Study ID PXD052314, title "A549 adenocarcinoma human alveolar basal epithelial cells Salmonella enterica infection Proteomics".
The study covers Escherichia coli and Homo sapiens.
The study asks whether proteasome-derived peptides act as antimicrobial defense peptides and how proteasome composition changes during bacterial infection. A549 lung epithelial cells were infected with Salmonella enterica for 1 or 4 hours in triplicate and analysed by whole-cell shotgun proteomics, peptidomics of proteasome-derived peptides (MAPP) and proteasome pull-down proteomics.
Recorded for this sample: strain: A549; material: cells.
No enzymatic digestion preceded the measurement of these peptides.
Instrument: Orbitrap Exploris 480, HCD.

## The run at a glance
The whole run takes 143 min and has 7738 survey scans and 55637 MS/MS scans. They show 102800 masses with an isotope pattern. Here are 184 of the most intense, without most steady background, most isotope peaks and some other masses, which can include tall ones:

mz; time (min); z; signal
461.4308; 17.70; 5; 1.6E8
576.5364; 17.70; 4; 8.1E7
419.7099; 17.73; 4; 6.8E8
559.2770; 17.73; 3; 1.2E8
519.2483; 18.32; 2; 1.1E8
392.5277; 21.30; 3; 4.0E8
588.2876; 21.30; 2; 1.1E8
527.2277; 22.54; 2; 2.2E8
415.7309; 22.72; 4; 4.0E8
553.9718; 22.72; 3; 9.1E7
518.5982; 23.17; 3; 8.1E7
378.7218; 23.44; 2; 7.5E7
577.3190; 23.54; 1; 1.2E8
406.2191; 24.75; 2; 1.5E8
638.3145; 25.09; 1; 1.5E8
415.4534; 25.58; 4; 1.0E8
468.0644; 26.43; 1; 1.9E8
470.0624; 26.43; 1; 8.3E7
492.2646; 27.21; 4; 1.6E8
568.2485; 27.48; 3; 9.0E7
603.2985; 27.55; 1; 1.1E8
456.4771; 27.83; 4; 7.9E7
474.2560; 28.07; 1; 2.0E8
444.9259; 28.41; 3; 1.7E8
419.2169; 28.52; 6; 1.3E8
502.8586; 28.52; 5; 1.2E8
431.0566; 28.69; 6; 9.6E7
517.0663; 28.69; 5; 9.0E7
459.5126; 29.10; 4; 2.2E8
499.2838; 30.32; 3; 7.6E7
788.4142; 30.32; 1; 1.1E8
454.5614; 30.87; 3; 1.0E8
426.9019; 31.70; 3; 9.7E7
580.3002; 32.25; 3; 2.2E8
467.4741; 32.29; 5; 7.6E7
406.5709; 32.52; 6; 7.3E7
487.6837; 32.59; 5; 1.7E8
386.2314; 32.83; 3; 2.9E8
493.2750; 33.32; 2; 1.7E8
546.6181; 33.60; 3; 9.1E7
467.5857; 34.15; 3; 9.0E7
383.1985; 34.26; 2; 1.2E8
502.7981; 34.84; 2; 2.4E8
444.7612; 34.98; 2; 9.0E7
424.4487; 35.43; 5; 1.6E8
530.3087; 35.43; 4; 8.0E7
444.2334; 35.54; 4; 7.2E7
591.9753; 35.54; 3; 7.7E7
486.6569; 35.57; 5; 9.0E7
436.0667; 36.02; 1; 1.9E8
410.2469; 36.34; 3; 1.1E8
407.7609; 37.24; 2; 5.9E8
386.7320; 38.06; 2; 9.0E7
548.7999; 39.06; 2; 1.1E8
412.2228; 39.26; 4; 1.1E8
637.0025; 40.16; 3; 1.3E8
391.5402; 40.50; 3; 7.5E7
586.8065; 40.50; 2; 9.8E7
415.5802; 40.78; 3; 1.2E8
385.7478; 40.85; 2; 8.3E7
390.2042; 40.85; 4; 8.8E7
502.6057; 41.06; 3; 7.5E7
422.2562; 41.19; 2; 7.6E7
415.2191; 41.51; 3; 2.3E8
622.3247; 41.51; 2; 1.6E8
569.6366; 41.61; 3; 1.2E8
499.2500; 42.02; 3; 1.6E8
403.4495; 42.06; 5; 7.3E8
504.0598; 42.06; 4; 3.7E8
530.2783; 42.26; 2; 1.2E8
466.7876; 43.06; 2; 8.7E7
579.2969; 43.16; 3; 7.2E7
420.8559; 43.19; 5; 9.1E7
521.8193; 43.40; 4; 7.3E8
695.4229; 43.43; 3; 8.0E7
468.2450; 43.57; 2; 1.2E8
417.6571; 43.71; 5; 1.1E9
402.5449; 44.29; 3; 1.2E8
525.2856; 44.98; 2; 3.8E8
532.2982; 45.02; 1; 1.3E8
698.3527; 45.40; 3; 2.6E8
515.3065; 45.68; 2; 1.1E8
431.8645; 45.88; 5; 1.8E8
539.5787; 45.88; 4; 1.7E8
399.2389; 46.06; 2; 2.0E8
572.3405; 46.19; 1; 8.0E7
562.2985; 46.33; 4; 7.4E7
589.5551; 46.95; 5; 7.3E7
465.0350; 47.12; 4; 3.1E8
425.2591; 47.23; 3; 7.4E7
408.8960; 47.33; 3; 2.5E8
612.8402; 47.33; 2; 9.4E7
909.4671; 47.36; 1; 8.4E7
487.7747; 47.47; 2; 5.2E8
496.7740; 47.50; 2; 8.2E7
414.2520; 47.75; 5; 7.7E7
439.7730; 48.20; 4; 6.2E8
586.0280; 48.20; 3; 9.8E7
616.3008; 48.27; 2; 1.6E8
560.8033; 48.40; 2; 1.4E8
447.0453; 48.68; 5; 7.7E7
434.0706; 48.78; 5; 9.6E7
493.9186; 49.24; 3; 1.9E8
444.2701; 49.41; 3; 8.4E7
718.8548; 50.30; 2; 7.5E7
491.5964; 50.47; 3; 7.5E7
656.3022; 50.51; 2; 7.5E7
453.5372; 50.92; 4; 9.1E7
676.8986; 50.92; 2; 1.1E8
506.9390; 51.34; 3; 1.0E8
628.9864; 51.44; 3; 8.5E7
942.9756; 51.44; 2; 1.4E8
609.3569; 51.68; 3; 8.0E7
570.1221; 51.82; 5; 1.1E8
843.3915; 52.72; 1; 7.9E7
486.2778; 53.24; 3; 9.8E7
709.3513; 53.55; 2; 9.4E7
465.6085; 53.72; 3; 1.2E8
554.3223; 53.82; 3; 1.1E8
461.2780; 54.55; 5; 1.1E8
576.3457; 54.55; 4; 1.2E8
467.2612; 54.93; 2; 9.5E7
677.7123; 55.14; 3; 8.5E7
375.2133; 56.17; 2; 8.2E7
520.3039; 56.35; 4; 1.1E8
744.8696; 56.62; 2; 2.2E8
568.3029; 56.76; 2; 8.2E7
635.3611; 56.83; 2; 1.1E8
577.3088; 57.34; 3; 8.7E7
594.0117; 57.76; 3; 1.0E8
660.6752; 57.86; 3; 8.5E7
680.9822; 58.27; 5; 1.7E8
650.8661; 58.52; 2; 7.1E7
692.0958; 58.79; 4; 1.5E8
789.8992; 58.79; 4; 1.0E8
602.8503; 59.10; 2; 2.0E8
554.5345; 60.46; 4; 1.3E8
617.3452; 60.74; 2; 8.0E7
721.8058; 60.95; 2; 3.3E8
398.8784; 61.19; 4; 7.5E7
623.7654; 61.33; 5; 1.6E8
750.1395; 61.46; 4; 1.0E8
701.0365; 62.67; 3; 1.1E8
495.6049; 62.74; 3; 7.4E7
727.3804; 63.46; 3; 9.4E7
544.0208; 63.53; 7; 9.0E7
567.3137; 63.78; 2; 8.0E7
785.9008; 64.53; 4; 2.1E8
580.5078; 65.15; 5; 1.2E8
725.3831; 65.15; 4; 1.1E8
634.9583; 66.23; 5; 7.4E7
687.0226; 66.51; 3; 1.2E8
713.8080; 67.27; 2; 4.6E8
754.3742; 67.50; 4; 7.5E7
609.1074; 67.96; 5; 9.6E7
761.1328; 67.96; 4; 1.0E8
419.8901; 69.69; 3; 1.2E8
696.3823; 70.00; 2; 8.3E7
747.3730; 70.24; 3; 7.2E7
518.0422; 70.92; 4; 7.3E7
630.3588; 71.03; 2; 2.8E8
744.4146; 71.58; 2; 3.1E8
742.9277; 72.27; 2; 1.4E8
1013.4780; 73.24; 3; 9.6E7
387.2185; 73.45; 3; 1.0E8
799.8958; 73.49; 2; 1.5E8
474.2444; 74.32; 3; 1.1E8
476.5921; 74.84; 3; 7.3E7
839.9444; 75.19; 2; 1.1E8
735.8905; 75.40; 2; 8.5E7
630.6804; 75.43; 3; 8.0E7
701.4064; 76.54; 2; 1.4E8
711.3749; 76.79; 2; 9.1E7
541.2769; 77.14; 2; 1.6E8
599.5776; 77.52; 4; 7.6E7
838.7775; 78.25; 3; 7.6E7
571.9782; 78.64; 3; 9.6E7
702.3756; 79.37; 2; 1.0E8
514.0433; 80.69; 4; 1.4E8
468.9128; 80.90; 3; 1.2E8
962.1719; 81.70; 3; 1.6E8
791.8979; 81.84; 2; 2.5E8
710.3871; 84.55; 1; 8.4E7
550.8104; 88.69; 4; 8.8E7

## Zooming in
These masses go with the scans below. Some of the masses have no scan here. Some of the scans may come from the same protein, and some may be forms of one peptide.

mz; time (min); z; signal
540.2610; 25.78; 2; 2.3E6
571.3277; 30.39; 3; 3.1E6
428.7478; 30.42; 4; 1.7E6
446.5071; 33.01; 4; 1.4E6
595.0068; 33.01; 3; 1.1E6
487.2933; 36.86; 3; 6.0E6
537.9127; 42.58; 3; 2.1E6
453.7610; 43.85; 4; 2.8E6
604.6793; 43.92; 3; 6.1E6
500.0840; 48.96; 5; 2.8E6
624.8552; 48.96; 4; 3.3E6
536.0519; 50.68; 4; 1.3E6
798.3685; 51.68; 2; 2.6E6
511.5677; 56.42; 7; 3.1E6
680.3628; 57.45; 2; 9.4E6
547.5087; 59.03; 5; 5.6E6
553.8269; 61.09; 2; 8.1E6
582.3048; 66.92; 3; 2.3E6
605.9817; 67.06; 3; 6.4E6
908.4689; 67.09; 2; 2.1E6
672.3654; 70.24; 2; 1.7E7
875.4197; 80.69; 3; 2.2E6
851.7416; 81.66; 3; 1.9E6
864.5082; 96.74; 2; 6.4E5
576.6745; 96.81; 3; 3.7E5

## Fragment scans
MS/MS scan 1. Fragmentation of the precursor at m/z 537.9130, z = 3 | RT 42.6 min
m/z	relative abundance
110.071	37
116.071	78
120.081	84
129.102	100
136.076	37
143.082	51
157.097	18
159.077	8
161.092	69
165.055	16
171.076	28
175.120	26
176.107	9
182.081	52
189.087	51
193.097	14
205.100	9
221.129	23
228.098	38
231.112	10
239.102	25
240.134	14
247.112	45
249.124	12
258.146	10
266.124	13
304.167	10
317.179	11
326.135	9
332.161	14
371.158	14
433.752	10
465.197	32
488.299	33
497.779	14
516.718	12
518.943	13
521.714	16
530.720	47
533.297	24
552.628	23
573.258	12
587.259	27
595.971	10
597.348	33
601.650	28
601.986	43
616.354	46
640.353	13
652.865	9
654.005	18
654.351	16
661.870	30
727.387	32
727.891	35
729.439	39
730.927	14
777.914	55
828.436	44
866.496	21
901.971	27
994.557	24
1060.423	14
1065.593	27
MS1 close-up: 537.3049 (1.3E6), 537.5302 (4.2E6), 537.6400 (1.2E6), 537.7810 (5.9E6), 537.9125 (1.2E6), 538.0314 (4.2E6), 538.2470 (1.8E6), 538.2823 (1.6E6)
First choice: HGRSQM[+15.9949]ESMLISGY
Confidence: very likely
Peak identities:
182.081 → y1
239.102 → y2
326.135 → y3
465.197 → b8++
1060.423 → b9
530.720 → b9++
587.259 → b10++
521.714 → b9-H2O++
110.071 → immonium H
136.076 → immonium Y
Likely co-fragmented peptide: STGVFTTMEKAGAHLQGGAKR [z=4] - y1 175.120, b2 189.087, y6 616.354, y7 729.439, y8 866.496, y10 994.557, y11 1065.593

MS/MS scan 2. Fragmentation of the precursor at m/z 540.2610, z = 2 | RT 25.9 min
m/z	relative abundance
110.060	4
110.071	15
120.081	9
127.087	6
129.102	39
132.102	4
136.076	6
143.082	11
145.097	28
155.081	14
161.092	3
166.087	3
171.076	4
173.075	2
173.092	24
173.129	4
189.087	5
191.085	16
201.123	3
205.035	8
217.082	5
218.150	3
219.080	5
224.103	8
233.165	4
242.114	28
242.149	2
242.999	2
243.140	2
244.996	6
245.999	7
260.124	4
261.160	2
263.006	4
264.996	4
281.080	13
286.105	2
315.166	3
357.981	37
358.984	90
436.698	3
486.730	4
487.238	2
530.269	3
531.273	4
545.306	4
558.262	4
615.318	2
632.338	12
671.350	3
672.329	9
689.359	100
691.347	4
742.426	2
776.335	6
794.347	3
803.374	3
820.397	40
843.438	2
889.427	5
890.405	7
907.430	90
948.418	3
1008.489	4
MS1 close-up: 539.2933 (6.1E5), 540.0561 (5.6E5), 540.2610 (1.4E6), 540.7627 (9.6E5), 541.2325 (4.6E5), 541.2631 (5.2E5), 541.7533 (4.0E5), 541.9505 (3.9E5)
First choice: ATSMGSREQL
Confidence: near certain
Peak identities:
132.102 → y1
545.306 → y4
632.338 → y5
689.359 → y6
820.397 → y7
907.430 → y8
173.092 → b2
260.124 → b3
948.418 → b9
242.149 → y2-H2O
671.350 → y6-H2O
672.329 → y6-NH3
803.374 → y7-NH3
889.427 → y8-H2O
890.405 → y8-NH3
155.081 → b2-H2O
242.114 → b3-H2O
145.097 → a2
161.092 → internal TS-CO
171.076 → internal TS-H2O
189.087 → internal TS
191.085 → internal SM-CO
219.080 → internal SM

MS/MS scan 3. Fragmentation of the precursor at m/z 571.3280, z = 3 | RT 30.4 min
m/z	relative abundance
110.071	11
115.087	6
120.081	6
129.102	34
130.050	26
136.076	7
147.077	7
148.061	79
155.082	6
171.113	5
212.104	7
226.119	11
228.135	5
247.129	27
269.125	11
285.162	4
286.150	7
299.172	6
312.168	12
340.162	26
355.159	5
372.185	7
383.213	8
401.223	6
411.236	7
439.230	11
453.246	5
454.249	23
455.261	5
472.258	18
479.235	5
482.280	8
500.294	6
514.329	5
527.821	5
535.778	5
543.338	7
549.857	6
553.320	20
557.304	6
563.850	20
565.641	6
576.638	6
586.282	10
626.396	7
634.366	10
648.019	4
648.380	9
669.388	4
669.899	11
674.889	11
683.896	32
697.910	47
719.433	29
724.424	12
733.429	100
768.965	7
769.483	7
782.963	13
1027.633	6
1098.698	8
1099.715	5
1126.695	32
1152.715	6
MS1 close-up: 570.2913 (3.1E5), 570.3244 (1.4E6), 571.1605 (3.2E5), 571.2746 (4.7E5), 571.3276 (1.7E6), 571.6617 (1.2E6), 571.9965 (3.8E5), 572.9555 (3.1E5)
First choice: KRVLESKSVVPGGGAVE
Confidence: very likely
Peak identities:
148.061 → y1
247.129 → y2
586.282 → y7
626.396 → b5
1027.633 → b9
1126.695 → b10
563.850 → b10++
697.910 → b14++
733.429 → b15++
782.963 → b16++
130.050 → y1-H2O
724.424 → b15-H2O++
1098.698 → a10
155.082 → internal PG
171.113 → internal AV
212.104 → internal PGG
228.135 → internal GAV
269.125 → internal PGGG
340.162 → internal PGGGA
439.230 → internal PGGGAV

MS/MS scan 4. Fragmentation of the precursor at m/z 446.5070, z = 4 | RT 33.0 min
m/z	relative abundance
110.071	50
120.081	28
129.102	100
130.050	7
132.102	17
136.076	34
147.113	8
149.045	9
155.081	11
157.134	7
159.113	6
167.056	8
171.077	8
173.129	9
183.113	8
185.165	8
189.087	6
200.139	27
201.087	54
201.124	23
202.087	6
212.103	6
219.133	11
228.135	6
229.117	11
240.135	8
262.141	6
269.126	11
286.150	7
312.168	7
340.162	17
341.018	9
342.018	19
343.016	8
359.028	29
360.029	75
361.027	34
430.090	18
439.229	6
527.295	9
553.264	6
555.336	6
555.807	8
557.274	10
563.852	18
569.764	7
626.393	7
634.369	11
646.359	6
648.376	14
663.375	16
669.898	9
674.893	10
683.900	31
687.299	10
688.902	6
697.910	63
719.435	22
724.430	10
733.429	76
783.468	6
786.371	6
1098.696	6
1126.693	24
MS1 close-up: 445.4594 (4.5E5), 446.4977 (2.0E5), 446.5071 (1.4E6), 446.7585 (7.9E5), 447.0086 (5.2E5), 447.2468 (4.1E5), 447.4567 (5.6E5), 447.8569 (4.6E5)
Compared with scan 3, this peptide measures about 71.04 Da heavier. Shared peaks include that scan's b5, b10, b10++, b14++ and b15++.
First choice: KRVLESKSVVPGGGAVEA
Confidence: toss-up
Peak identities:
626.393 → b5
1126.693 → b10
563.852 → b10++
697.910 → b14++
733.429 → b15++
201.087 → y2-H2O
555.336 → b10-NH3++
688.902 → b14-H2O++
724.430 → b15-H2O++
1098.696 → a10
212.103 → internal PGG
228.135 → internal GAV
269.126 → internal PGGG
340.162 → internal PGGGA
439.229 → internal PGGGAV

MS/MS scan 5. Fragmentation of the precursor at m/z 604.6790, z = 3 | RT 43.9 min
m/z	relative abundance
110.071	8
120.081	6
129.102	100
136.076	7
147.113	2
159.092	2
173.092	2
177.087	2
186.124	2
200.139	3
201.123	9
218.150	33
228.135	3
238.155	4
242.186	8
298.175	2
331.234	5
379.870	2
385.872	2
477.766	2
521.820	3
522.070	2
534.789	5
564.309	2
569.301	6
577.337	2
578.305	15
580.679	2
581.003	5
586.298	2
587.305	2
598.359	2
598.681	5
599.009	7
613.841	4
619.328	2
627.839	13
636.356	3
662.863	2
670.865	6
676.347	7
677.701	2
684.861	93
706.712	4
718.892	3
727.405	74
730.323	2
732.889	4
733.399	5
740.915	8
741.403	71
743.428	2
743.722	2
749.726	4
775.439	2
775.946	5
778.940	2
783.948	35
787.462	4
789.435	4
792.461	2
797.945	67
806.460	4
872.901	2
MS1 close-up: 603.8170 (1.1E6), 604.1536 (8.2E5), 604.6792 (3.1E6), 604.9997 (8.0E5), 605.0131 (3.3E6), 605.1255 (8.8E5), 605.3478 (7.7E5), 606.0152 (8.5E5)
First choice: RGQPRYPVNSVNILKA
Confidence: near certain
Peak identities:
218.150 → y2
331.234 → y3
298.175 → b5++
477.766 → b8++
534.789 → b9++
578.305 → b10++
627.839 → b11++
684.861 → b12++
741.403 → b13++
797.945 → b14++
200.139 → y2-H2O
201.123 → y2-NH3
727.405 → y13-NH3++
577.337 → b5-H2O
569.301 → b10-H2O++
619.328 → b11-NH3++
676.347 → b12-NH3++
732.889 → b13-NH3++
789.435 → b14-NH3++
598.681 → p-H2O+++
599.009 → p-NH3+++
228.135 → internal NI
242.186 → internal LK
136.076 → immonium Y

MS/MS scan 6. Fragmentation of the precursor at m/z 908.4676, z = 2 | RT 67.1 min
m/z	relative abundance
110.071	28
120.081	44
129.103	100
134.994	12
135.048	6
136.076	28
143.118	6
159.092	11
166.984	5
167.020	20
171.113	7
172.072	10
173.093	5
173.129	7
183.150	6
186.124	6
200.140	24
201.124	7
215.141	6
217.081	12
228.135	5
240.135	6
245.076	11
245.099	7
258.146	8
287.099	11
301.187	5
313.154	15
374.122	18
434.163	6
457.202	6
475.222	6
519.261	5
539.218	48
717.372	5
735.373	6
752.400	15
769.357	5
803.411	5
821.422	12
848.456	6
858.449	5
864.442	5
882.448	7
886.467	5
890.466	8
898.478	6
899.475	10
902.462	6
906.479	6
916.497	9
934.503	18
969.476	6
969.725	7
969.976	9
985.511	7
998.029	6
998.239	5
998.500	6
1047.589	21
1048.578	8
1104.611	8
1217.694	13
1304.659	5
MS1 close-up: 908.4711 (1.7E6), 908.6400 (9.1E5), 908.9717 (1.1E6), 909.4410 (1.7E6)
First choice: AKTSMSSKIIGINGDFF
Confidence: near certain
Peak identities:
313.154 → y2
769.357 → y7
882.448 → y8
200.140 → b2
301.187 → b3
519.261 → b5
821.422 → b8
934.503 → b9
1047.589 → b10
1104.611 → b11
1217.694 → b12
752.400 → b15++
803.411 → b8-H2O
916.497 → b9-H2O
899.475 → p-H2O++
287.099 → internal NGD
120.081 → immonium F

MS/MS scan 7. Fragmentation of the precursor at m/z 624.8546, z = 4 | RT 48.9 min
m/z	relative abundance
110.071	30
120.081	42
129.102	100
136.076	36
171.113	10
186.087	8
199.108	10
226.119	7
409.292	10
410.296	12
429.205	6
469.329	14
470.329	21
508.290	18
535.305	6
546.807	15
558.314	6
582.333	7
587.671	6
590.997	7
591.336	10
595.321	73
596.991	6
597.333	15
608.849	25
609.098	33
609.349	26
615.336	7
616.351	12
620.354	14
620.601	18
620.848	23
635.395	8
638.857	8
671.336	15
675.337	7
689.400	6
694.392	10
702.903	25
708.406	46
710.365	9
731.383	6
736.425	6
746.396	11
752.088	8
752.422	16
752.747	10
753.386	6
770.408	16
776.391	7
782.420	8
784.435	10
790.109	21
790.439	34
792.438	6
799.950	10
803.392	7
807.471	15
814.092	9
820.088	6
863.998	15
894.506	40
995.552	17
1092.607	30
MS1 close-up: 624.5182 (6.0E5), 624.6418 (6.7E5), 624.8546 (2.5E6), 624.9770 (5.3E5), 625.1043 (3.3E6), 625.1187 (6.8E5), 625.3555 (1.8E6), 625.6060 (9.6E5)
First choice: KNADELVKQKIHPTSVISGYRL
Confidence: near certain
Peak identities:
508.290 → y4
595.321 → y5
708.406 → y6
807.471 → y7
894.506 → y8
995.552 → y9
1092.607 → y10
546.807 → y10++
615.336 → y11++
799.950 → y14++
863.998 → y15++
752.088 → y20+++
790.109 → y21+++
429.205 → b4
671.336 → b6
770.408 → b7
702.903 → b12++
790.439 → y7-NH3
226.119 → b2-NH3
753.386 → b7-NH3
694.392 → b12-NH3++
620.354 → p-H2O++++
620.601 → p-NH3++++
171.113 → internal PT-CO
186.087 → internal NA
199.108 → internal PT
110.071 → immonium H
136.076 → immonium Y
620.848 → p-NH3++++ iso1
752.422 → y20+++ iso1

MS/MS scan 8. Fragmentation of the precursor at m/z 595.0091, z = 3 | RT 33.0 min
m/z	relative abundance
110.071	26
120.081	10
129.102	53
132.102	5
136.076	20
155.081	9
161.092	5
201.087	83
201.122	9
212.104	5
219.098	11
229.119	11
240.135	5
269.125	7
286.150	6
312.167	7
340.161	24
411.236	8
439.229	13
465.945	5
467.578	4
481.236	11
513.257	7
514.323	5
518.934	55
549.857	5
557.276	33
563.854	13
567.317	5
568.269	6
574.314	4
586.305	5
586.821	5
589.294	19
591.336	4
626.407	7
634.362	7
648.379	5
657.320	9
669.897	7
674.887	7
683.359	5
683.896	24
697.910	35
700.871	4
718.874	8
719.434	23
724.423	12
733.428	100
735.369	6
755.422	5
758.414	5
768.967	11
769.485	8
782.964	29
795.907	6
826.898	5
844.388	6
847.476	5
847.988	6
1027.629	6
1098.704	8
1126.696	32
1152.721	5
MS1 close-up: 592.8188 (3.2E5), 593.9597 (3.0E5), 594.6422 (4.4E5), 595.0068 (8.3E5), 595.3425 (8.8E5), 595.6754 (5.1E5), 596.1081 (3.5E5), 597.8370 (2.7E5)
Compared with scan 3, the neutral mass is about 71.04 Da heavier. Shared peaks include scan 3's b9, b10, b10++, b14++, b15++ and b16++. Moved by the same mass: that scan's y1 to 219.098 (y2 here), y7 to 657.320 (y8 here).
First choice: KRVLESKSVVPGGGAVEA
Confidence: very likely
Peak identities:
219.098 → y2
657.320 → y8
1027.629 → b9
1126.696 → b10
563.854 → b10++
697.910 → b14++
733.428 → b15++
782.964 → b16++
847.476 → b17++
201.087 → y2-H2O
724.423 → b15-H2O++
1098.704 → a10
212.104 → internal PGG
269.125 → internal PGGG
340.161 → internal PGGGA
439.229 → internal PGGGAV

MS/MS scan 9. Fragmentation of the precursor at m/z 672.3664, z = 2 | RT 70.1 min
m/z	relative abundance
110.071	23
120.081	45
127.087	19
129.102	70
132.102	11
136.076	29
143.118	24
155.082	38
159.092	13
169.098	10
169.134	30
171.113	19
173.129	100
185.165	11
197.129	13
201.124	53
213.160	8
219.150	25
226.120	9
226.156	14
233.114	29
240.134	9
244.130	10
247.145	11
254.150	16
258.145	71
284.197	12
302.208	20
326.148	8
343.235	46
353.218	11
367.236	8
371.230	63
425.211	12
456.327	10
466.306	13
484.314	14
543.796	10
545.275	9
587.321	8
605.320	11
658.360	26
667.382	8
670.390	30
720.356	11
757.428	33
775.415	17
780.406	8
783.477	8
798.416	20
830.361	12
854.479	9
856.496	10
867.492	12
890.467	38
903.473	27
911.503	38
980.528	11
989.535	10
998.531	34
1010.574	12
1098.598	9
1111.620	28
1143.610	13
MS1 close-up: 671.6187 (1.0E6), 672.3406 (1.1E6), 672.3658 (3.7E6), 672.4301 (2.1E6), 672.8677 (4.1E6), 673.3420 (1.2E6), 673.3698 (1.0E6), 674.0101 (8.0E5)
First choice: SLGPVGLDKMLVD
Confidence: near certain
Peak identities:
233.114 → y2
720.356 → y6
890.467 → y8
989.535 → y9
543.796 → y10++
1143.610 → y11
201.124 → b2
258.145 → b3
867.492 → b9
998.531 → b10
1111.620 → b11
587.321 → y5-H2O
240.134 → b3-H2O
980.528 → b10-H2O
173.129 → a2
254.150 → internal GPV
367.236 → internal LGPV

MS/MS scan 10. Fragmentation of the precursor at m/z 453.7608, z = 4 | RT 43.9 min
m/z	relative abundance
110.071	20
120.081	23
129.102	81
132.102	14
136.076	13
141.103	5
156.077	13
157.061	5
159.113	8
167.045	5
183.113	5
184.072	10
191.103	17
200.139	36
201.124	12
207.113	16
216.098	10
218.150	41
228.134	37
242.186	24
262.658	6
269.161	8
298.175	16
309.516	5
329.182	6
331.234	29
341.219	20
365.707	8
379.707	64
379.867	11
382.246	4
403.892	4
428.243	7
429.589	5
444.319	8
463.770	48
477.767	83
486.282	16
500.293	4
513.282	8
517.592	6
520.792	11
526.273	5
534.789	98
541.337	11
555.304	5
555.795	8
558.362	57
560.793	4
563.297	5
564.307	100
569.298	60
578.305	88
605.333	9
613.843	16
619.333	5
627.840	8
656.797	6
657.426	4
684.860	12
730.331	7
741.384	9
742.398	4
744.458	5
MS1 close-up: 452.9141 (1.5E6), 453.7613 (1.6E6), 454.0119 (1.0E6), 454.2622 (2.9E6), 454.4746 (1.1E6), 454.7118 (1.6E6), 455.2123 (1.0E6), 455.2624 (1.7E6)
The same neutral mass as scan 5, in a different charge state and at about the same time. Recurring here: that scan's b5++, b8++, b9++, b10++, b11++, b12++, y2 and y3.
First choice: RGQPRYPVNSVNILKA
Confidence: near certain
Peak identities:
218.150 → y2
331.234 → y3
444.319 → y4
558.362 → y5
657.426 → y6
744.458 → y7
298.175 → b5++
379.707 → b6++
477.767 → b8++
534.789 → b9++
578.305 → b10++
627.840 → b11++
684.860 → b12++
200.139 → y2-H2O
201.124 → y2-NH3
541.337 → y5-NH3
741.384 → b6-NH3
526.273 → b9-NH3++
569.298 → b10-H2O++
228.134 → internal NI
242.186 → internal LK
341.219 → internal NIL
136.076 → immonium Y

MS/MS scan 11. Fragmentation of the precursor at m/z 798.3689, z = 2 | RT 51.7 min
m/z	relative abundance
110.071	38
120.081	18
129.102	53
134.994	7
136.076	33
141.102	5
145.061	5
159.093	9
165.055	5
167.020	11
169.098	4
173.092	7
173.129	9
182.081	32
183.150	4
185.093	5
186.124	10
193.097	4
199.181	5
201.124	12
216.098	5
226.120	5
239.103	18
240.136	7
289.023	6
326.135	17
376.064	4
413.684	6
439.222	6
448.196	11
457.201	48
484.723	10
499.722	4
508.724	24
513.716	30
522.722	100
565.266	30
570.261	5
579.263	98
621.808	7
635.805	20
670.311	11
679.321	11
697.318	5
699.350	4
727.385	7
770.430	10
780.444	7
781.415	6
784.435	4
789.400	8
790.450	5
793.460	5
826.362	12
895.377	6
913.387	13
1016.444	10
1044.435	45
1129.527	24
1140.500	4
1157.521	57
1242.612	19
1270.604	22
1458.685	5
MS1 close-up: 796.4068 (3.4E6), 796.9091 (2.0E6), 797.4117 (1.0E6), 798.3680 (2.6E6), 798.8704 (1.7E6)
Relative to scan 1, the neutral mass is about 15.99 Da lighter. Recurring here: scan 1's y1, y2 and y3. Moved by the same mass, divided by the ion's charge: scan 1's b8++ to 457.201, b9 to 1044.435, b9++ to 522.722, b10++ to 579.263.
First choice: HGRSQMESMLISGY
Confidence: near certain
Peak identities:
182.081 → y1
239.103 → y2
326.135 → y3
439.222 → y4
697.318 → b6
826.362 → b7
413.684 → b7++
913.387 → b8
457.201 → b8++
1044.435 → b9
522.722 → b9++
1157.521 → b10
579.263 → b10++
1270.604 → b11
635.805 → b11++
679.321 → b12++
895.377 → b8-H2O
448.196 → b8-H2O++
513.716 → b9-H2O++
1140.500 → b10-NH3
570.261 → b10-H2O++
670.311 → b12-H2O++
1016.444 → a9
1129.527 → a10
1242.612 → a11
145.061 → internal SG
173.129 → internal IS-CO
201.124 → internal IS
216.098 → internal SQ
110.071 → immonium H
136.076 → immonium Y

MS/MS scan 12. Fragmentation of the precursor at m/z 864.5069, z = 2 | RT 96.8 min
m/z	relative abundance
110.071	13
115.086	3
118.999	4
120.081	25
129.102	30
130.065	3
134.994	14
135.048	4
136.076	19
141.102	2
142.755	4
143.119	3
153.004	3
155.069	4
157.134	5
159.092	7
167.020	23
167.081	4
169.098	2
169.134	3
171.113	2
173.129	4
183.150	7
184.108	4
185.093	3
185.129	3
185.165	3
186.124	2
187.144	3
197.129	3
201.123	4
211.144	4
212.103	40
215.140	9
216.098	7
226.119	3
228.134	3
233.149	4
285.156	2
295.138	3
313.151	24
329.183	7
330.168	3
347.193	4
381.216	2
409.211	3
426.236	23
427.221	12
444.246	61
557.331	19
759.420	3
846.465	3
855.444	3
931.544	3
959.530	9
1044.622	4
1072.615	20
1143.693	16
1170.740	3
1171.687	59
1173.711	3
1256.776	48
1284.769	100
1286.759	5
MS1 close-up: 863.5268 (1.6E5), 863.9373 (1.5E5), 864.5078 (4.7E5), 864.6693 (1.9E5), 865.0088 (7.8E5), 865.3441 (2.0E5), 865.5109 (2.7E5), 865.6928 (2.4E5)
First choice: AIAEFARSLLVIPNTL
Confidence: near certain
Peak identities:
233.149 → y2
347.193 → y3
444.246 → y4
557.331 → y5
185.129 → b2
759.420 → b7
959.530 → b9
1072.615 → b10
1171.687 → b11
1284.769 → b12
215.140 → y2-H2O
329.183 → y3-H2O
330.168 → y3-NH3
426.236 → y4-H2O
427.221 → y4-NH3
157.134 → a2
931.544 → a9
1044.622 → a10
1143.693 → a11
1256.776 → a12
173.129 → internal SL-CO
183.150 → internal IP-CO
184.108 → internal PN-CO
201.123 → internal SL
211.144 → internal IP
212.103 → internal PN
216.098 → internal NT
295.138 → internal PNT-H2O
313.151 → internal PNT
120.081 → immonium F

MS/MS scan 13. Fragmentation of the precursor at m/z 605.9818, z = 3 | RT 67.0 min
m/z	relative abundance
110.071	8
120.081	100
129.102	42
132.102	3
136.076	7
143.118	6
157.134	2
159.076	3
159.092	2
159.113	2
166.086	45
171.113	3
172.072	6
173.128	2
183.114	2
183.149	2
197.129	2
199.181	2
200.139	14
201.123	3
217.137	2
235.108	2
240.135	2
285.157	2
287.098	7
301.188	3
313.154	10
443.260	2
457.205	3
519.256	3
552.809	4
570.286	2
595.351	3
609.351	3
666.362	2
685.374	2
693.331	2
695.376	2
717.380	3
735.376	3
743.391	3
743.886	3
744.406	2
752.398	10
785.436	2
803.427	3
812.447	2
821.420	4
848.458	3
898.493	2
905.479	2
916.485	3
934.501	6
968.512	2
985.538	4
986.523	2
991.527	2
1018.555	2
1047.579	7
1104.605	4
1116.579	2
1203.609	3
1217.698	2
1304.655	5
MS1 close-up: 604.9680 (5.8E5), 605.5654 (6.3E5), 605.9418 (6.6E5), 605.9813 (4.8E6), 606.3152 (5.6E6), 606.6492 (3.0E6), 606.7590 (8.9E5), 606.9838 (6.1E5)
The same neutral mass as scan 6, at another charge and at about the same time. Recurring here: scan 6's b5, b8, b9, b10, b11, b12, b15++ and y2.
First choice: AKTSMSSKIIGINGDFF
Confidence: near certain
Peak identities:
166.086 → y1
313.154 → y2
200.139 → b2
301.188 → b3
519.256 → b5
693.331 → b7
821.420 → b8
934.501 → b9
1047.579 → b10
1104.605 → b11
552.809 → b11++
1217.698 → b12
609.351 → b12++
666.362 → b13++
752.398 → b15++
183.114 → b2-NH3
916.485 → b9-H2O
743.391 → b15-H2O++
743.886 → b15-NH3++
143.118 → internal IG-CO
171.113 → internal IG
172.072 → internal NG
285.157 → internal GIN
287.098 → internal NGD
120.081 → immonium F

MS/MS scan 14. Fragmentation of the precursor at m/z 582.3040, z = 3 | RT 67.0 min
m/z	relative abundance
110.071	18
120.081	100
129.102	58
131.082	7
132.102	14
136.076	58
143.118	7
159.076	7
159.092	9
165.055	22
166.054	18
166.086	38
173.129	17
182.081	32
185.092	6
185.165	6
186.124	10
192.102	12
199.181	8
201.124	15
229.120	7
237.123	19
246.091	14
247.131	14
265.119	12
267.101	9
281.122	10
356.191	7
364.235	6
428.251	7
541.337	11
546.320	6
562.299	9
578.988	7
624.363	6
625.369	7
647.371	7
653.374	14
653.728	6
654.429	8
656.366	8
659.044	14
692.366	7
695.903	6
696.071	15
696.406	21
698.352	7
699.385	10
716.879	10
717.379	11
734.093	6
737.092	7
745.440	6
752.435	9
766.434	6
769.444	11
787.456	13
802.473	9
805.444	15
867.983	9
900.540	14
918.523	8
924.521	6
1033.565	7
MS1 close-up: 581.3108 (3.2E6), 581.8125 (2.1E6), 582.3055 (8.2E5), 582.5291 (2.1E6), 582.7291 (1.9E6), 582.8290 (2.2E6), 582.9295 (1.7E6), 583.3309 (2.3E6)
Compared with scan 13, the neutral mass is about 71.03 Da lighter. Recurring here: scan 13's y1. Moved by the same mass, divided by the ion's charge: that scan's b11 to 1033.565 (b10 here), b15++ to 716.879 (b14++ here).
First choice: KTSMSSKIIGINGDFF
Confidence: likely
Peak identities:
166.086 → y1
159.092 → b3++
1033.565 → b10
716.879 → b14++
120.081 → immonium F
717.379 → b14++ iso1
Likely co-fragmented peptide: YTIGKEIIDL [z=2] - y1 132.102, y2 247.131, b2 265.119, b6 692.366, y7 787.456, b7 805.444, y8 900.540, b8 918.523

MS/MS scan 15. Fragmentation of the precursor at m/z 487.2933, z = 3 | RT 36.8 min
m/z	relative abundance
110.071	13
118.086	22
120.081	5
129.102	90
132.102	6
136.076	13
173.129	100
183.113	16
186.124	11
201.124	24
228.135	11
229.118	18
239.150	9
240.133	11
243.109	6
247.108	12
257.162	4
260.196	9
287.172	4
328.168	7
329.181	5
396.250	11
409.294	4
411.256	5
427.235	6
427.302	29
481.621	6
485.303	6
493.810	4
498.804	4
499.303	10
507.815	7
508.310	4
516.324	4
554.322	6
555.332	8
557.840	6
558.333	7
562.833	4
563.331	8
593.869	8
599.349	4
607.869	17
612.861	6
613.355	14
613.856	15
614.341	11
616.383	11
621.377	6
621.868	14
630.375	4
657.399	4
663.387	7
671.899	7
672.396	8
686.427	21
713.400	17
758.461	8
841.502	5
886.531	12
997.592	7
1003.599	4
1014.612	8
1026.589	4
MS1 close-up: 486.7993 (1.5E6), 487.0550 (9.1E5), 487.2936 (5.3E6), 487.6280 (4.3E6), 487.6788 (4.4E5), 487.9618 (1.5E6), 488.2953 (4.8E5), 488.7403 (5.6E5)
First choice: SLQKTKMKLGVQV
Confidence: near certain
Peak identities:
118.086 → y1
1003.599 → y9
630.375 → y11++
201.124 → b2
329.181 → b3
686.427 → b6
607.869 → b11++
671.899 → b12++
228.135 → y2-H2O
229.118 → y2-NH3
557.840 → y10-NH3++
621.377 → y11-H2O++
621.868 → y11-NH3++
183.113 → b2-H2O
599.349 → b11-NH3++
663.387 → b12-NH3++
173.129 → a2
481.621 → p-NH3+++
672.396 → b12++ iso1

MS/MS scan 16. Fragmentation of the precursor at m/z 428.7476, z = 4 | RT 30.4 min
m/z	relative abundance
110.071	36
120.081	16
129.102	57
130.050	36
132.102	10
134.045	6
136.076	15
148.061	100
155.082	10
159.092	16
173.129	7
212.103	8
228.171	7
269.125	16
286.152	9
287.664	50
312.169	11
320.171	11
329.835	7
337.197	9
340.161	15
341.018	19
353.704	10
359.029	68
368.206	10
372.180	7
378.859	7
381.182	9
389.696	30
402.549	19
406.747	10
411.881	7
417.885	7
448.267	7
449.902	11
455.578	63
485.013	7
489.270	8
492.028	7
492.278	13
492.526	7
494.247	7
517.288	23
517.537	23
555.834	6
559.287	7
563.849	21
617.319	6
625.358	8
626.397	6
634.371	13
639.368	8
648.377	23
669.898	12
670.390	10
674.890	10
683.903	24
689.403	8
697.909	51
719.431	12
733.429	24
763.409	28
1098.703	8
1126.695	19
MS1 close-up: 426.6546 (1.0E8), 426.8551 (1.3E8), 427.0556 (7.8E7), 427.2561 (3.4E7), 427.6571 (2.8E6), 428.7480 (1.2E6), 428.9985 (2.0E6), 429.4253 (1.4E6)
The same neutral mass as scan 3, in a different charge state and at about the same time. The peaks in common include that scan's b5, b10, b10++, b14++, b15++ and y1.
First choice: KRVLESKSVVPGGGAVE
Confidence: very likely
Peak identities:
148.061 → y1
626.397 → b5
1126.695 → b10
563.849 → b10++
697.909 → b14++
733.429 → b15++
130.050 → y1-H2O
689.403 → b14-NH3++
1098.703 → a10
212.103 → internal PGG
269.125 → internal PGGG
340.161 → internal PGGGA

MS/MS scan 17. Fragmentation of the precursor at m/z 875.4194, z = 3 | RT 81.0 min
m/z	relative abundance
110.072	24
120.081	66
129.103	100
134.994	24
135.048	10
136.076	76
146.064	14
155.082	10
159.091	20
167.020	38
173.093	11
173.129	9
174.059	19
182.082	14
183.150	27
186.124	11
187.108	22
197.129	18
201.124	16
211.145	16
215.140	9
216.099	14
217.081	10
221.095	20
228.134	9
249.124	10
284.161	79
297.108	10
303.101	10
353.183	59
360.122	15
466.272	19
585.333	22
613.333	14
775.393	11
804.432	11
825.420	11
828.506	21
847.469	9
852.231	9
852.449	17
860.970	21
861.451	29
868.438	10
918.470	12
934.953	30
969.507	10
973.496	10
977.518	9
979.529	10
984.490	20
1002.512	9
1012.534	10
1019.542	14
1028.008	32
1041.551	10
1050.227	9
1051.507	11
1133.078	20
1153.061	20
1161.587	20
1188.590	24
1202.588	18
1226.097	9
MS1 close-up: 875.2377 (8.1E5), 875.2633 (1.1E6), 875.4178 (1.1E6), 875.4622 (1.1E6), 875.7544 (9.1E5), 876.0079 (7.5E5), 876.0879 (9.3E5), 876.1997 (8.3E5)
First choice: [+42.0106]-MEGPLSVFGDRSTGETIRSQNVMA
Confidence: very likely
Peak identities:
221.095 → y2
918.470 → y8
1019.542 → y9
775.393 → y14++
934.953 → y17++
984.490 → y18++
1028.008 → y19++
1133.078 → y21++
1161.587 → y22++
1226.097 → y23++
174.059 → b1
303.101 → b2
360.122 → b3
1153.061 → b21++
1202.588 → b22++
1002.512 → y9-NH3
1188.590 → y11-NH3
146.064 → a1
120.081 → immonium F

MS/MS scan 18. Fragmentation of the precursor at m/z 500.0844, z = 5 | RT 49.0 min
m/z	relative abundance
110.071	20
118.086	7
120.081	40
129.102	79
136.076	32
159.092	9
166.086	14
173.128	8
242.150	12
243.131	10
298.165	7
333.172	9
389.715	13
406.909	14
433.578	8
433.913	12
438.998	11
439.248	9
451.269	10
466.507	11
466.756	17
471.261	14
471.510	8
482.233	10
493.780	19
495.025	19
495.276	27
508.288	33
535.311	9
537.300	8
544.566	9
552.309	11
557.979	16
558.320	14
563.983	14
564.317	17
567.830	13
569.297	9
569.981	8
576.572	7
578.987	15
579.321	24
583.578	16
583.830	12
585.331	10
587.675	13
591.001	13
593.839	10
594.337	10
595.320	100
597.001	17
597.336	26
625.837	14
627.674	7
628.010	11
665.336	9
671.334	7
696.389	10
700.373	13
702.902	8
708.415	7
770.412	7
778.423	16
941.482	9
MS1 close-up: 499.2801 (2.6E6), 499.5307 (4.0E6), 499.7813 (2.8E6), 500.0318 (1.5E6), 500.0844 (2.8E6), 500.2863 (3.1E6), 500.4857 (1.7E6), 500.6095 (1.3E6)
The same neutral mass as scan 7, in a different charge state and at about the same time. Shared peaks include scan 7's b6, b7, b12++, y4, y5 and y6.
First choice: KNADELVKQKIHPTSVISGYRL
Confidence: very likely
Peak identities:
451.269 → y3
508.288 → y4
595.320 → y5
298.165 → y5++
708.415 → y6
671.334 → b6
770.412 → b7
702.902 → b12++
563.983 → b15+++
597.001 → b16+++
439.248 → y8-NH3++
110.071 → immonium H
136.076 → immonium Y
564.317 → b15+++ iso1
597.336 → b16+++ iso1
Likely co-fragmented peptide: HRLEELYTKKLWHQL [z=4] - b5 665.336, y5 696.389, b6 778.423, b7 941.482

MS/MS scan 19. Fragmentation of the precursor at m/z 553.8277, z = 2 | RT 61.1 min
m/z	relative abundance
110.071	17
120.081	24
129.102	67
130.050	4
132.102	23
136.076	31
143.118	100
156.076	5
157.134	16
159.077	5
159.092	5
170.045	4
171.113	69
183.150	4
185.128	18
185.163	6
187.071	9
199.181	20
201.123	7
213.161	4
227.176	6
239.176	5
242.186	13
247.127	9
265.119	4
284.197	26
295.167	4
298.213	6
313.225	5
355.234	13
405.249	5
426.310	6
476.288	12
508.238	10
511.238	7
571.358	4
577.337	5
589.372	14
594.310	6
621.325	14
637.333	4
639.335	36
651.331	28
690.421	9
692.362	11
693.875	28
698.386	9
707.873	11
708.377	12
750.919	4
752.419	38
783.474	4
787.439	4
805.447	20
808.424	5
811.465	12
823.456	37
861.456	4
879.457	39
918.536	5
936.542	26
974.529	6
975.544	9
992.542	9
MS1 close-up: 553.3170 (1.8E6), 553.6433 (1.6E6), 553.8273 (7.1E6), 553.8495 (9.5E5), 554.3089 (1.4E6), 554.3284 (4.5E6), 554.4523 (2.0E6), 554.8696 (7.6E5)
First choice: AVLAIKYTDI
Confidence: near certain
Peak identities:
132.102 → y1
247.127 → y2
511.238 → y4
639.335 → y5
752.419 → y6
823.456 → y7
936.542 → y8
171.113 → b2
284.197 → b3
355.234 → b4
975.544 → b9
621.325 → y5-H2O
805.447 → y7-H2O
918.536 → y8-H2O
143.118 → a2
157.134 → internal LA-CO
185.128 → internal LA
185.163 → internal VL-CO
213.161 → internal VL
242.186 → internal IK
265.119 → internal YT
298.213 → internal LAI
313.225 → internal AIK
405.249 → internal IKY
426.310 → internal LAIK
476.288 → internal AIKY
508.238 → internal KYTD
136.076 → immonium Y

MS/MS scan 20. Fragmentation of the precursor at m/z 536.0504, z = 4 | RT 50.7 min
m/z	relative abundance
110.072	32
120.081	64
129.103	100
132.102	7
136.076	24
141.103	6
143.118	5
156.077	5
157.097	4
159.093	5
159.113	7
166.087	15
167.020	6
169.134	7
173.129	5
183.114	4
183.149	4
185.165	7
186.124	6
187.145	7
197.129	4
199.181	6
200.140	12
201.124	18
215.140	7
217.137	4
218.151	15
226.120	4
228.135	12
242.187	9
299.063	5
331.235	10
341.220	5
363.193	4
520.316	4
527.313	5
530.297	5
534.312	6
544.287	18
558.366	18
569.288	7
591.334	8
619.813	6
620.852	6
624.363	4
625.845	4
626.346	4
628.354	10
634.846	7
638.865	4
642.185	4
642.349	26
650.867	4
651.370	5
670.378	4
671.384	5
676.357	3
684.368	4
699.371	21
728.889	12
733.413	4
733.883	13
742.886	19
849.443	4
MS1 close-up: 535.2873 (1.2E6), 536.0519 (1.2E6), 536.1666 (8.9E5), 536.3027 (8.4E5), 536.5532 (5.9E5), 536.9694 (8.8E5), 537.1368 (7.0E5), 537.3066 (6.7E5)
Against scan 5, the neutral mass is about 329.16 Da heavier. Recurring here: scan 5's y2 and y3. Moved by the same mass, divided by the ion's charge: that scan's b8++ to 642.349 (b11++ here), b9++ to 699.371 (b12++ here), b10++ to 742.886 (b13++ here), b12++ to 849.443 (b15++ here).
First choice: TDIRGQPRYPVNSVNILKA
Confidence: very likely
Peak identities:
218.151 → y2
331.235 → y3
558.366 → y5
544.287 → b9++
363.193 → b9+++
642.349 → b11++
699.371 → b12++
742.886 → b13++
849.443 → b15++
200.140 → y2-H2O
201.124 → y2-NH3
733.883 → b13-H2O++
341.220 → internal NIL
136.076 → immonium Y

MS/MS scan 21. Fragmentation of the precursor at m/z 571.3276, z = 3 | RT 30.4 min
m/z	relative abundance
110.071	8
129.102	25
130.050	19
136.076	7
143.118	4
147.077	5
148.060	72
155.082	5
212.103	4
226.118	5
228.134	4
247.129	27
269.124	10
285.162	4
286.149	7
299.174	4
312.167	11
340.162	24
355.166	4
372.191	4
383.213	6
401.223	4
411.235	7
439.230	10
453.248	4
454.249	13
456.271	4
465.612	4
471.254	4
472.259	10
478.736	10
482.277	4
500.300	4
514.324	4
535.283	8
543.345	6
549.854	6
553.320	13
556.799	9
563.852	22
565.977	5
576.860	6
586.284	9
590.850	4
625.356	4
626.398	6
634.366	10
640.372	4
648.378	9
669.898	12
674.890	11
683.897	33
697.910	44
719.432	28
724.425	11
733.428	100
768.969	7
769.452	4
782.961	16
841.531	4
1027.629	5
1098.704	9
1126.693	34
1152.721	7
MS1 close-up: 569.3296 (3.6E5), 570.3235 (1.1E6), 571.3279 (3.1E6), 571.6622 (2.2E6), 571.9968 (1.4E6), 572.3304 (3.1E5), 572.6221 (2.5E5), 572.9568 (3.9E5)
The same neutral mass as scan 16, at another charge and at about the same time. Shared peaks include that scan's b5, b10, b10++, b14++, b15++ and y1.
First choice: KRVLESKSVVPGGGAVE
Confidence: very likely
Peak identities:
148.060 → y1
247.129 → y2
586.284 → y7
626.398 → b5
841.531 → b7
1027.629 → b9
1126.693 → b10
563.852 → b10++
697.910 → b14++
733.428 → b15++
782.961 → b16++
130.050 → y1-H2O
535.283 → y12-NH3++
456.271 → b8-NH3++
724.425 → b15-H2O++
1098.704 → a10
155.082 → internal PG
212.103 → internal PGG
228.134 → internal GAV
269.124 → internal PGGG
340.162 → internal PGGGA
439.230 → internal PGGGAV

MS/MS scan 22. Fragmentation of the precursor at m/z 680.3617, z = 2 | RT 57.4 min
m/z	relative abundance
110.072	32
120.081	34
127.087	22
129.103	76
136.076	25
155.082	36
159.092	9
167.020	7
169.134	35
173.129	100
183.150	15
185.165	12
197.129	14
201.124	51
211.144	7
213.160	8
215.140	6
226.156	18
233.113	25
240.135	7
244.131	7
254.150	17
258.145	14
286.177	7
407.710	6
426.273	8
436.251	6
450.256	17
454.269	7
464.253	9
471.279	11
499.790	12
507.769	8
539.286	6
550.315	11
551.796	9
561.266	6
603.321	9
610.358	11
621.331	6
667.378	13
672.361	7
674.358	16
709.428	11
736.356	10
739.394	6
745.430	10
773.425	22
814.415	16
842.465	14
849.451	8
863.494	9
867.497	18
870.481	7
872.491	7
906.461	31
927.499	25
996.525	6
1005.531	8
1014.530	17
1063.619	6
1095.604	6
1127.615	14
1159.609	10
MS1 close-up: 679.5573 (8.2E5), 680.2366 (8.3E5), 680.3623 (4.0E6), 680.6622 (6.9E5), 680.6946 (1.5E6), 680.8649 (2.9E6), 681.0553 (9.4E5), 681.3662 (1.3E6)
Relative to scan 9, the neutral mass is about 15.99 Da heavier. The peaks in common include scan 9's b2, b3, b9 and y2. Shifted by that mass: scan 9's b10 to 1014.530, b11 to 1127.615, y6 to 736.356, y8 to 906.461, y9 to 1005.531.
First choice: SLGPVGLDKM[+15.9949]LVD
Confidence: near certain
Peak identities:
233.113 → y2
621.331 → y5
736.356 → y6
906.461 → y8
1005.531 → y9
551.796 → y10++
1159.609 → y11
201.124 → b2
258.145 → b3
454.269 → b5
739.394 → b8
867.497 → b9
1014.530 → b10
507.769 → b10++
1127.615 → b11
603.321 → y5-H2O
672.361 → y6-CH4SO
842.465 → y8-CH4SO
1095.604 → y11-CH4SO
240.135 → b3-H2O
996.525 → b10-H2O
1063.619 → b11-CH4SO
173.129 → a2
426.273 → a5
254.150 → internal GPV
610.358 → internal PVGLDK

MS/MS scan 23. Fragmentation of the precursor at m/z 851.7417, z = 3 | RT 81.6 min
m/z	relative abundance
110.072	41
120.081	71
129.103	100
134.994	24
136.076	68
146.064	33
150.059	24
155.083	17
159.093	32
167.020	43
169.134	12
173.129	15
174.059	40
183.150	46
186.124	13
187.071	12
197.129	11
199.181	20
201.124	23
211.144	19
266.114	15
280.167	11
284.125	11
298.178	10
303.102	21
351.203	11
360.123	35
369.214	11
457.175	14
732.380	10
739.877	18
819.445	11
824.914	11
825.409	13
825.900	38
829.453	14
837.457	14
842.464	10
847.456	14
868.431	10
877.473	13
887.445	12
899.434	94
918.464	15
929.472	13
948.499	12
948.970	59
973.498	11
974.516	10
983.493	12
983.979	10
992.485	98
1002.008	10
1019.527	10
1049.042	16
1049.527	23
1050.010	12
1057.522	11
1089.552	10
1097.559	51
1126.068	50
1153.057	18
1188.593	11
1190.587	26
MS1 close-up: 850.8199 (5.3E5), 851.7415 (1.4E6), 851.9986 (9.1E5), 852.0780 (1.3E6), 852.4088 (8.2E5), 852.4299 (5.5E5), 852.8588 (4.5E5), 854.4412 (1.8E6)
Compared with scan 17, this peptide measures about 71.03 Da lighter. Recurring here: that scan's b1, b2, b3 and b21++. Moved by the same mass, divided by the ion's charge: scan 17's y2 to 150.059 (y1 here), y8 to 847.456 (y7 here), y9 to 948.499 (y8 here), y14++ to 739.877 (y13++ here), y17++ to 899.434 (y16++ here).
First choice: [+42.0106]-MEGPLSVFGDRSTGETIRSQNVM
Confidence: near certain
Peak identities:
150.059 → y1
847.456 → y7
948.499 → y8
739.877 → y13++
825.900 → y15++
899.434 → y16++
948.970 → y17++
992.485 → y18++
1097.559 → y20++
1126.068 → y21++
1190.587 → y22++
174.059 → b1
303.102 → b2
360.123 → b3
457.175 → b4
1153.057 → b21++
983.979 → y18-NH3++
146.064 → a1
155.083 → internal GP
173.129 → internal LS-CO
183.150 → internal PL-CO
187.071 → internal EG
201.124 → internal LS
211.144 → internal PL
266.114 → internal EGP-H2O
280.167 → internal PLS-H2O
284.125 → internal EGP
298.178 → internal PLS
120.081 → immonium F

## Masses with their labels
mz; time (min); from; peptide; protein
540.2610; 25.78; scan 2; ATSMGSREQL; TCP1
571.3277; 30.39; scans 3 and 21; KRVLESKSVVPGGGAVE; TCP1
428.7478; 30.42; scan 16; KRVLESKSVVPGGGAVE; TCP1
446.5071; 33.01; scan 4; KRVLESKSVVPGGGAVEA (uncertain); TCP1, if the peptide is right
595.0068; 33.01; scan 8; KRVLESKSVVPGGGAVEA; TCP1
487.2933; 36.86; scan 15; SLQKTKMKLGVQV; TCP1
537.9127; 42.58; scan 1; HGRSQM[+15.9949]ESMLISGY; TCP1
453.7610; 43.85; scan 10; RGQPRYPVNSVNILKA; TCP1
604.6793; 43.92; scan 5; RGQPRYPVNSVNILKA; TCP1
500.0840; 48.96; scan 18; KNADELVKQKIHPTSVISGYRL; TCP1
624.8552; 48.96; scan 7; KNADELVKQKIHPTSVISGYRL; TCP1
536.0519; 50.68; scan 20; TDIRGQPRYPVNSVNILKA; TCP1
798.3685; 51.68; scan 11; HGRSQMESMLISGY; TCP1
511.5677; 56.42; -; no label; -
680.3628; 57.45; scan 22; SLGPVGLDKM[+15.9949]LVD; TCP1
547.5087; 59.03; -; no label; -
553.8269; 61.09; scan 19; AVLAIKYTDI; TCP1
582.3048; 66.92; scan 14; KTSMSSKIIGINGDFF (uncertain); TCP1, if the peptide is right
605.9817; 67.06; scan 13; AKTSMSSKIIGINGDFF; TCP1
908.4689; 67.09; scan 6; AKTSMSSKIIGINGDFF; TCP1
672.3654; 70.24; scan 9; SLGPVGLDKMLVD; TCP1
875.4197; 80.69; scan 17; [+42.0106]-MEGPLSVFGDRSTGETIRSQNVMA; TCP1
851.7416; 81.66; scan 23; [+42.0106]-MEGPLSVFGDRSTGETIRSQNVM; TCP1
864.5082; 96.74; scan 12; AIAEFARSLLVIPNTL; TCP1
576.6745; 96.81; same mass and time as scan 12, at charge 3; AIAEFARSLLVIPNTL; TCP1

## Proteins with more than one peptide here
- Scans 1, 2, 3, 5, 6, 7, 8, 9, 10, 11, 12, 13, 15, 16, 17, 18, 19, 20, 21, 22 and 23: 14 peptides of T-complex protein 1 subunit alpha (TCP1, P17987). These scans cover residues 1-24, 35-47, 102-123, 152-168, 175-214, 240-252, 400-417 and 427-452 of its 556 residues. Scans 4 and 14 may belong here too.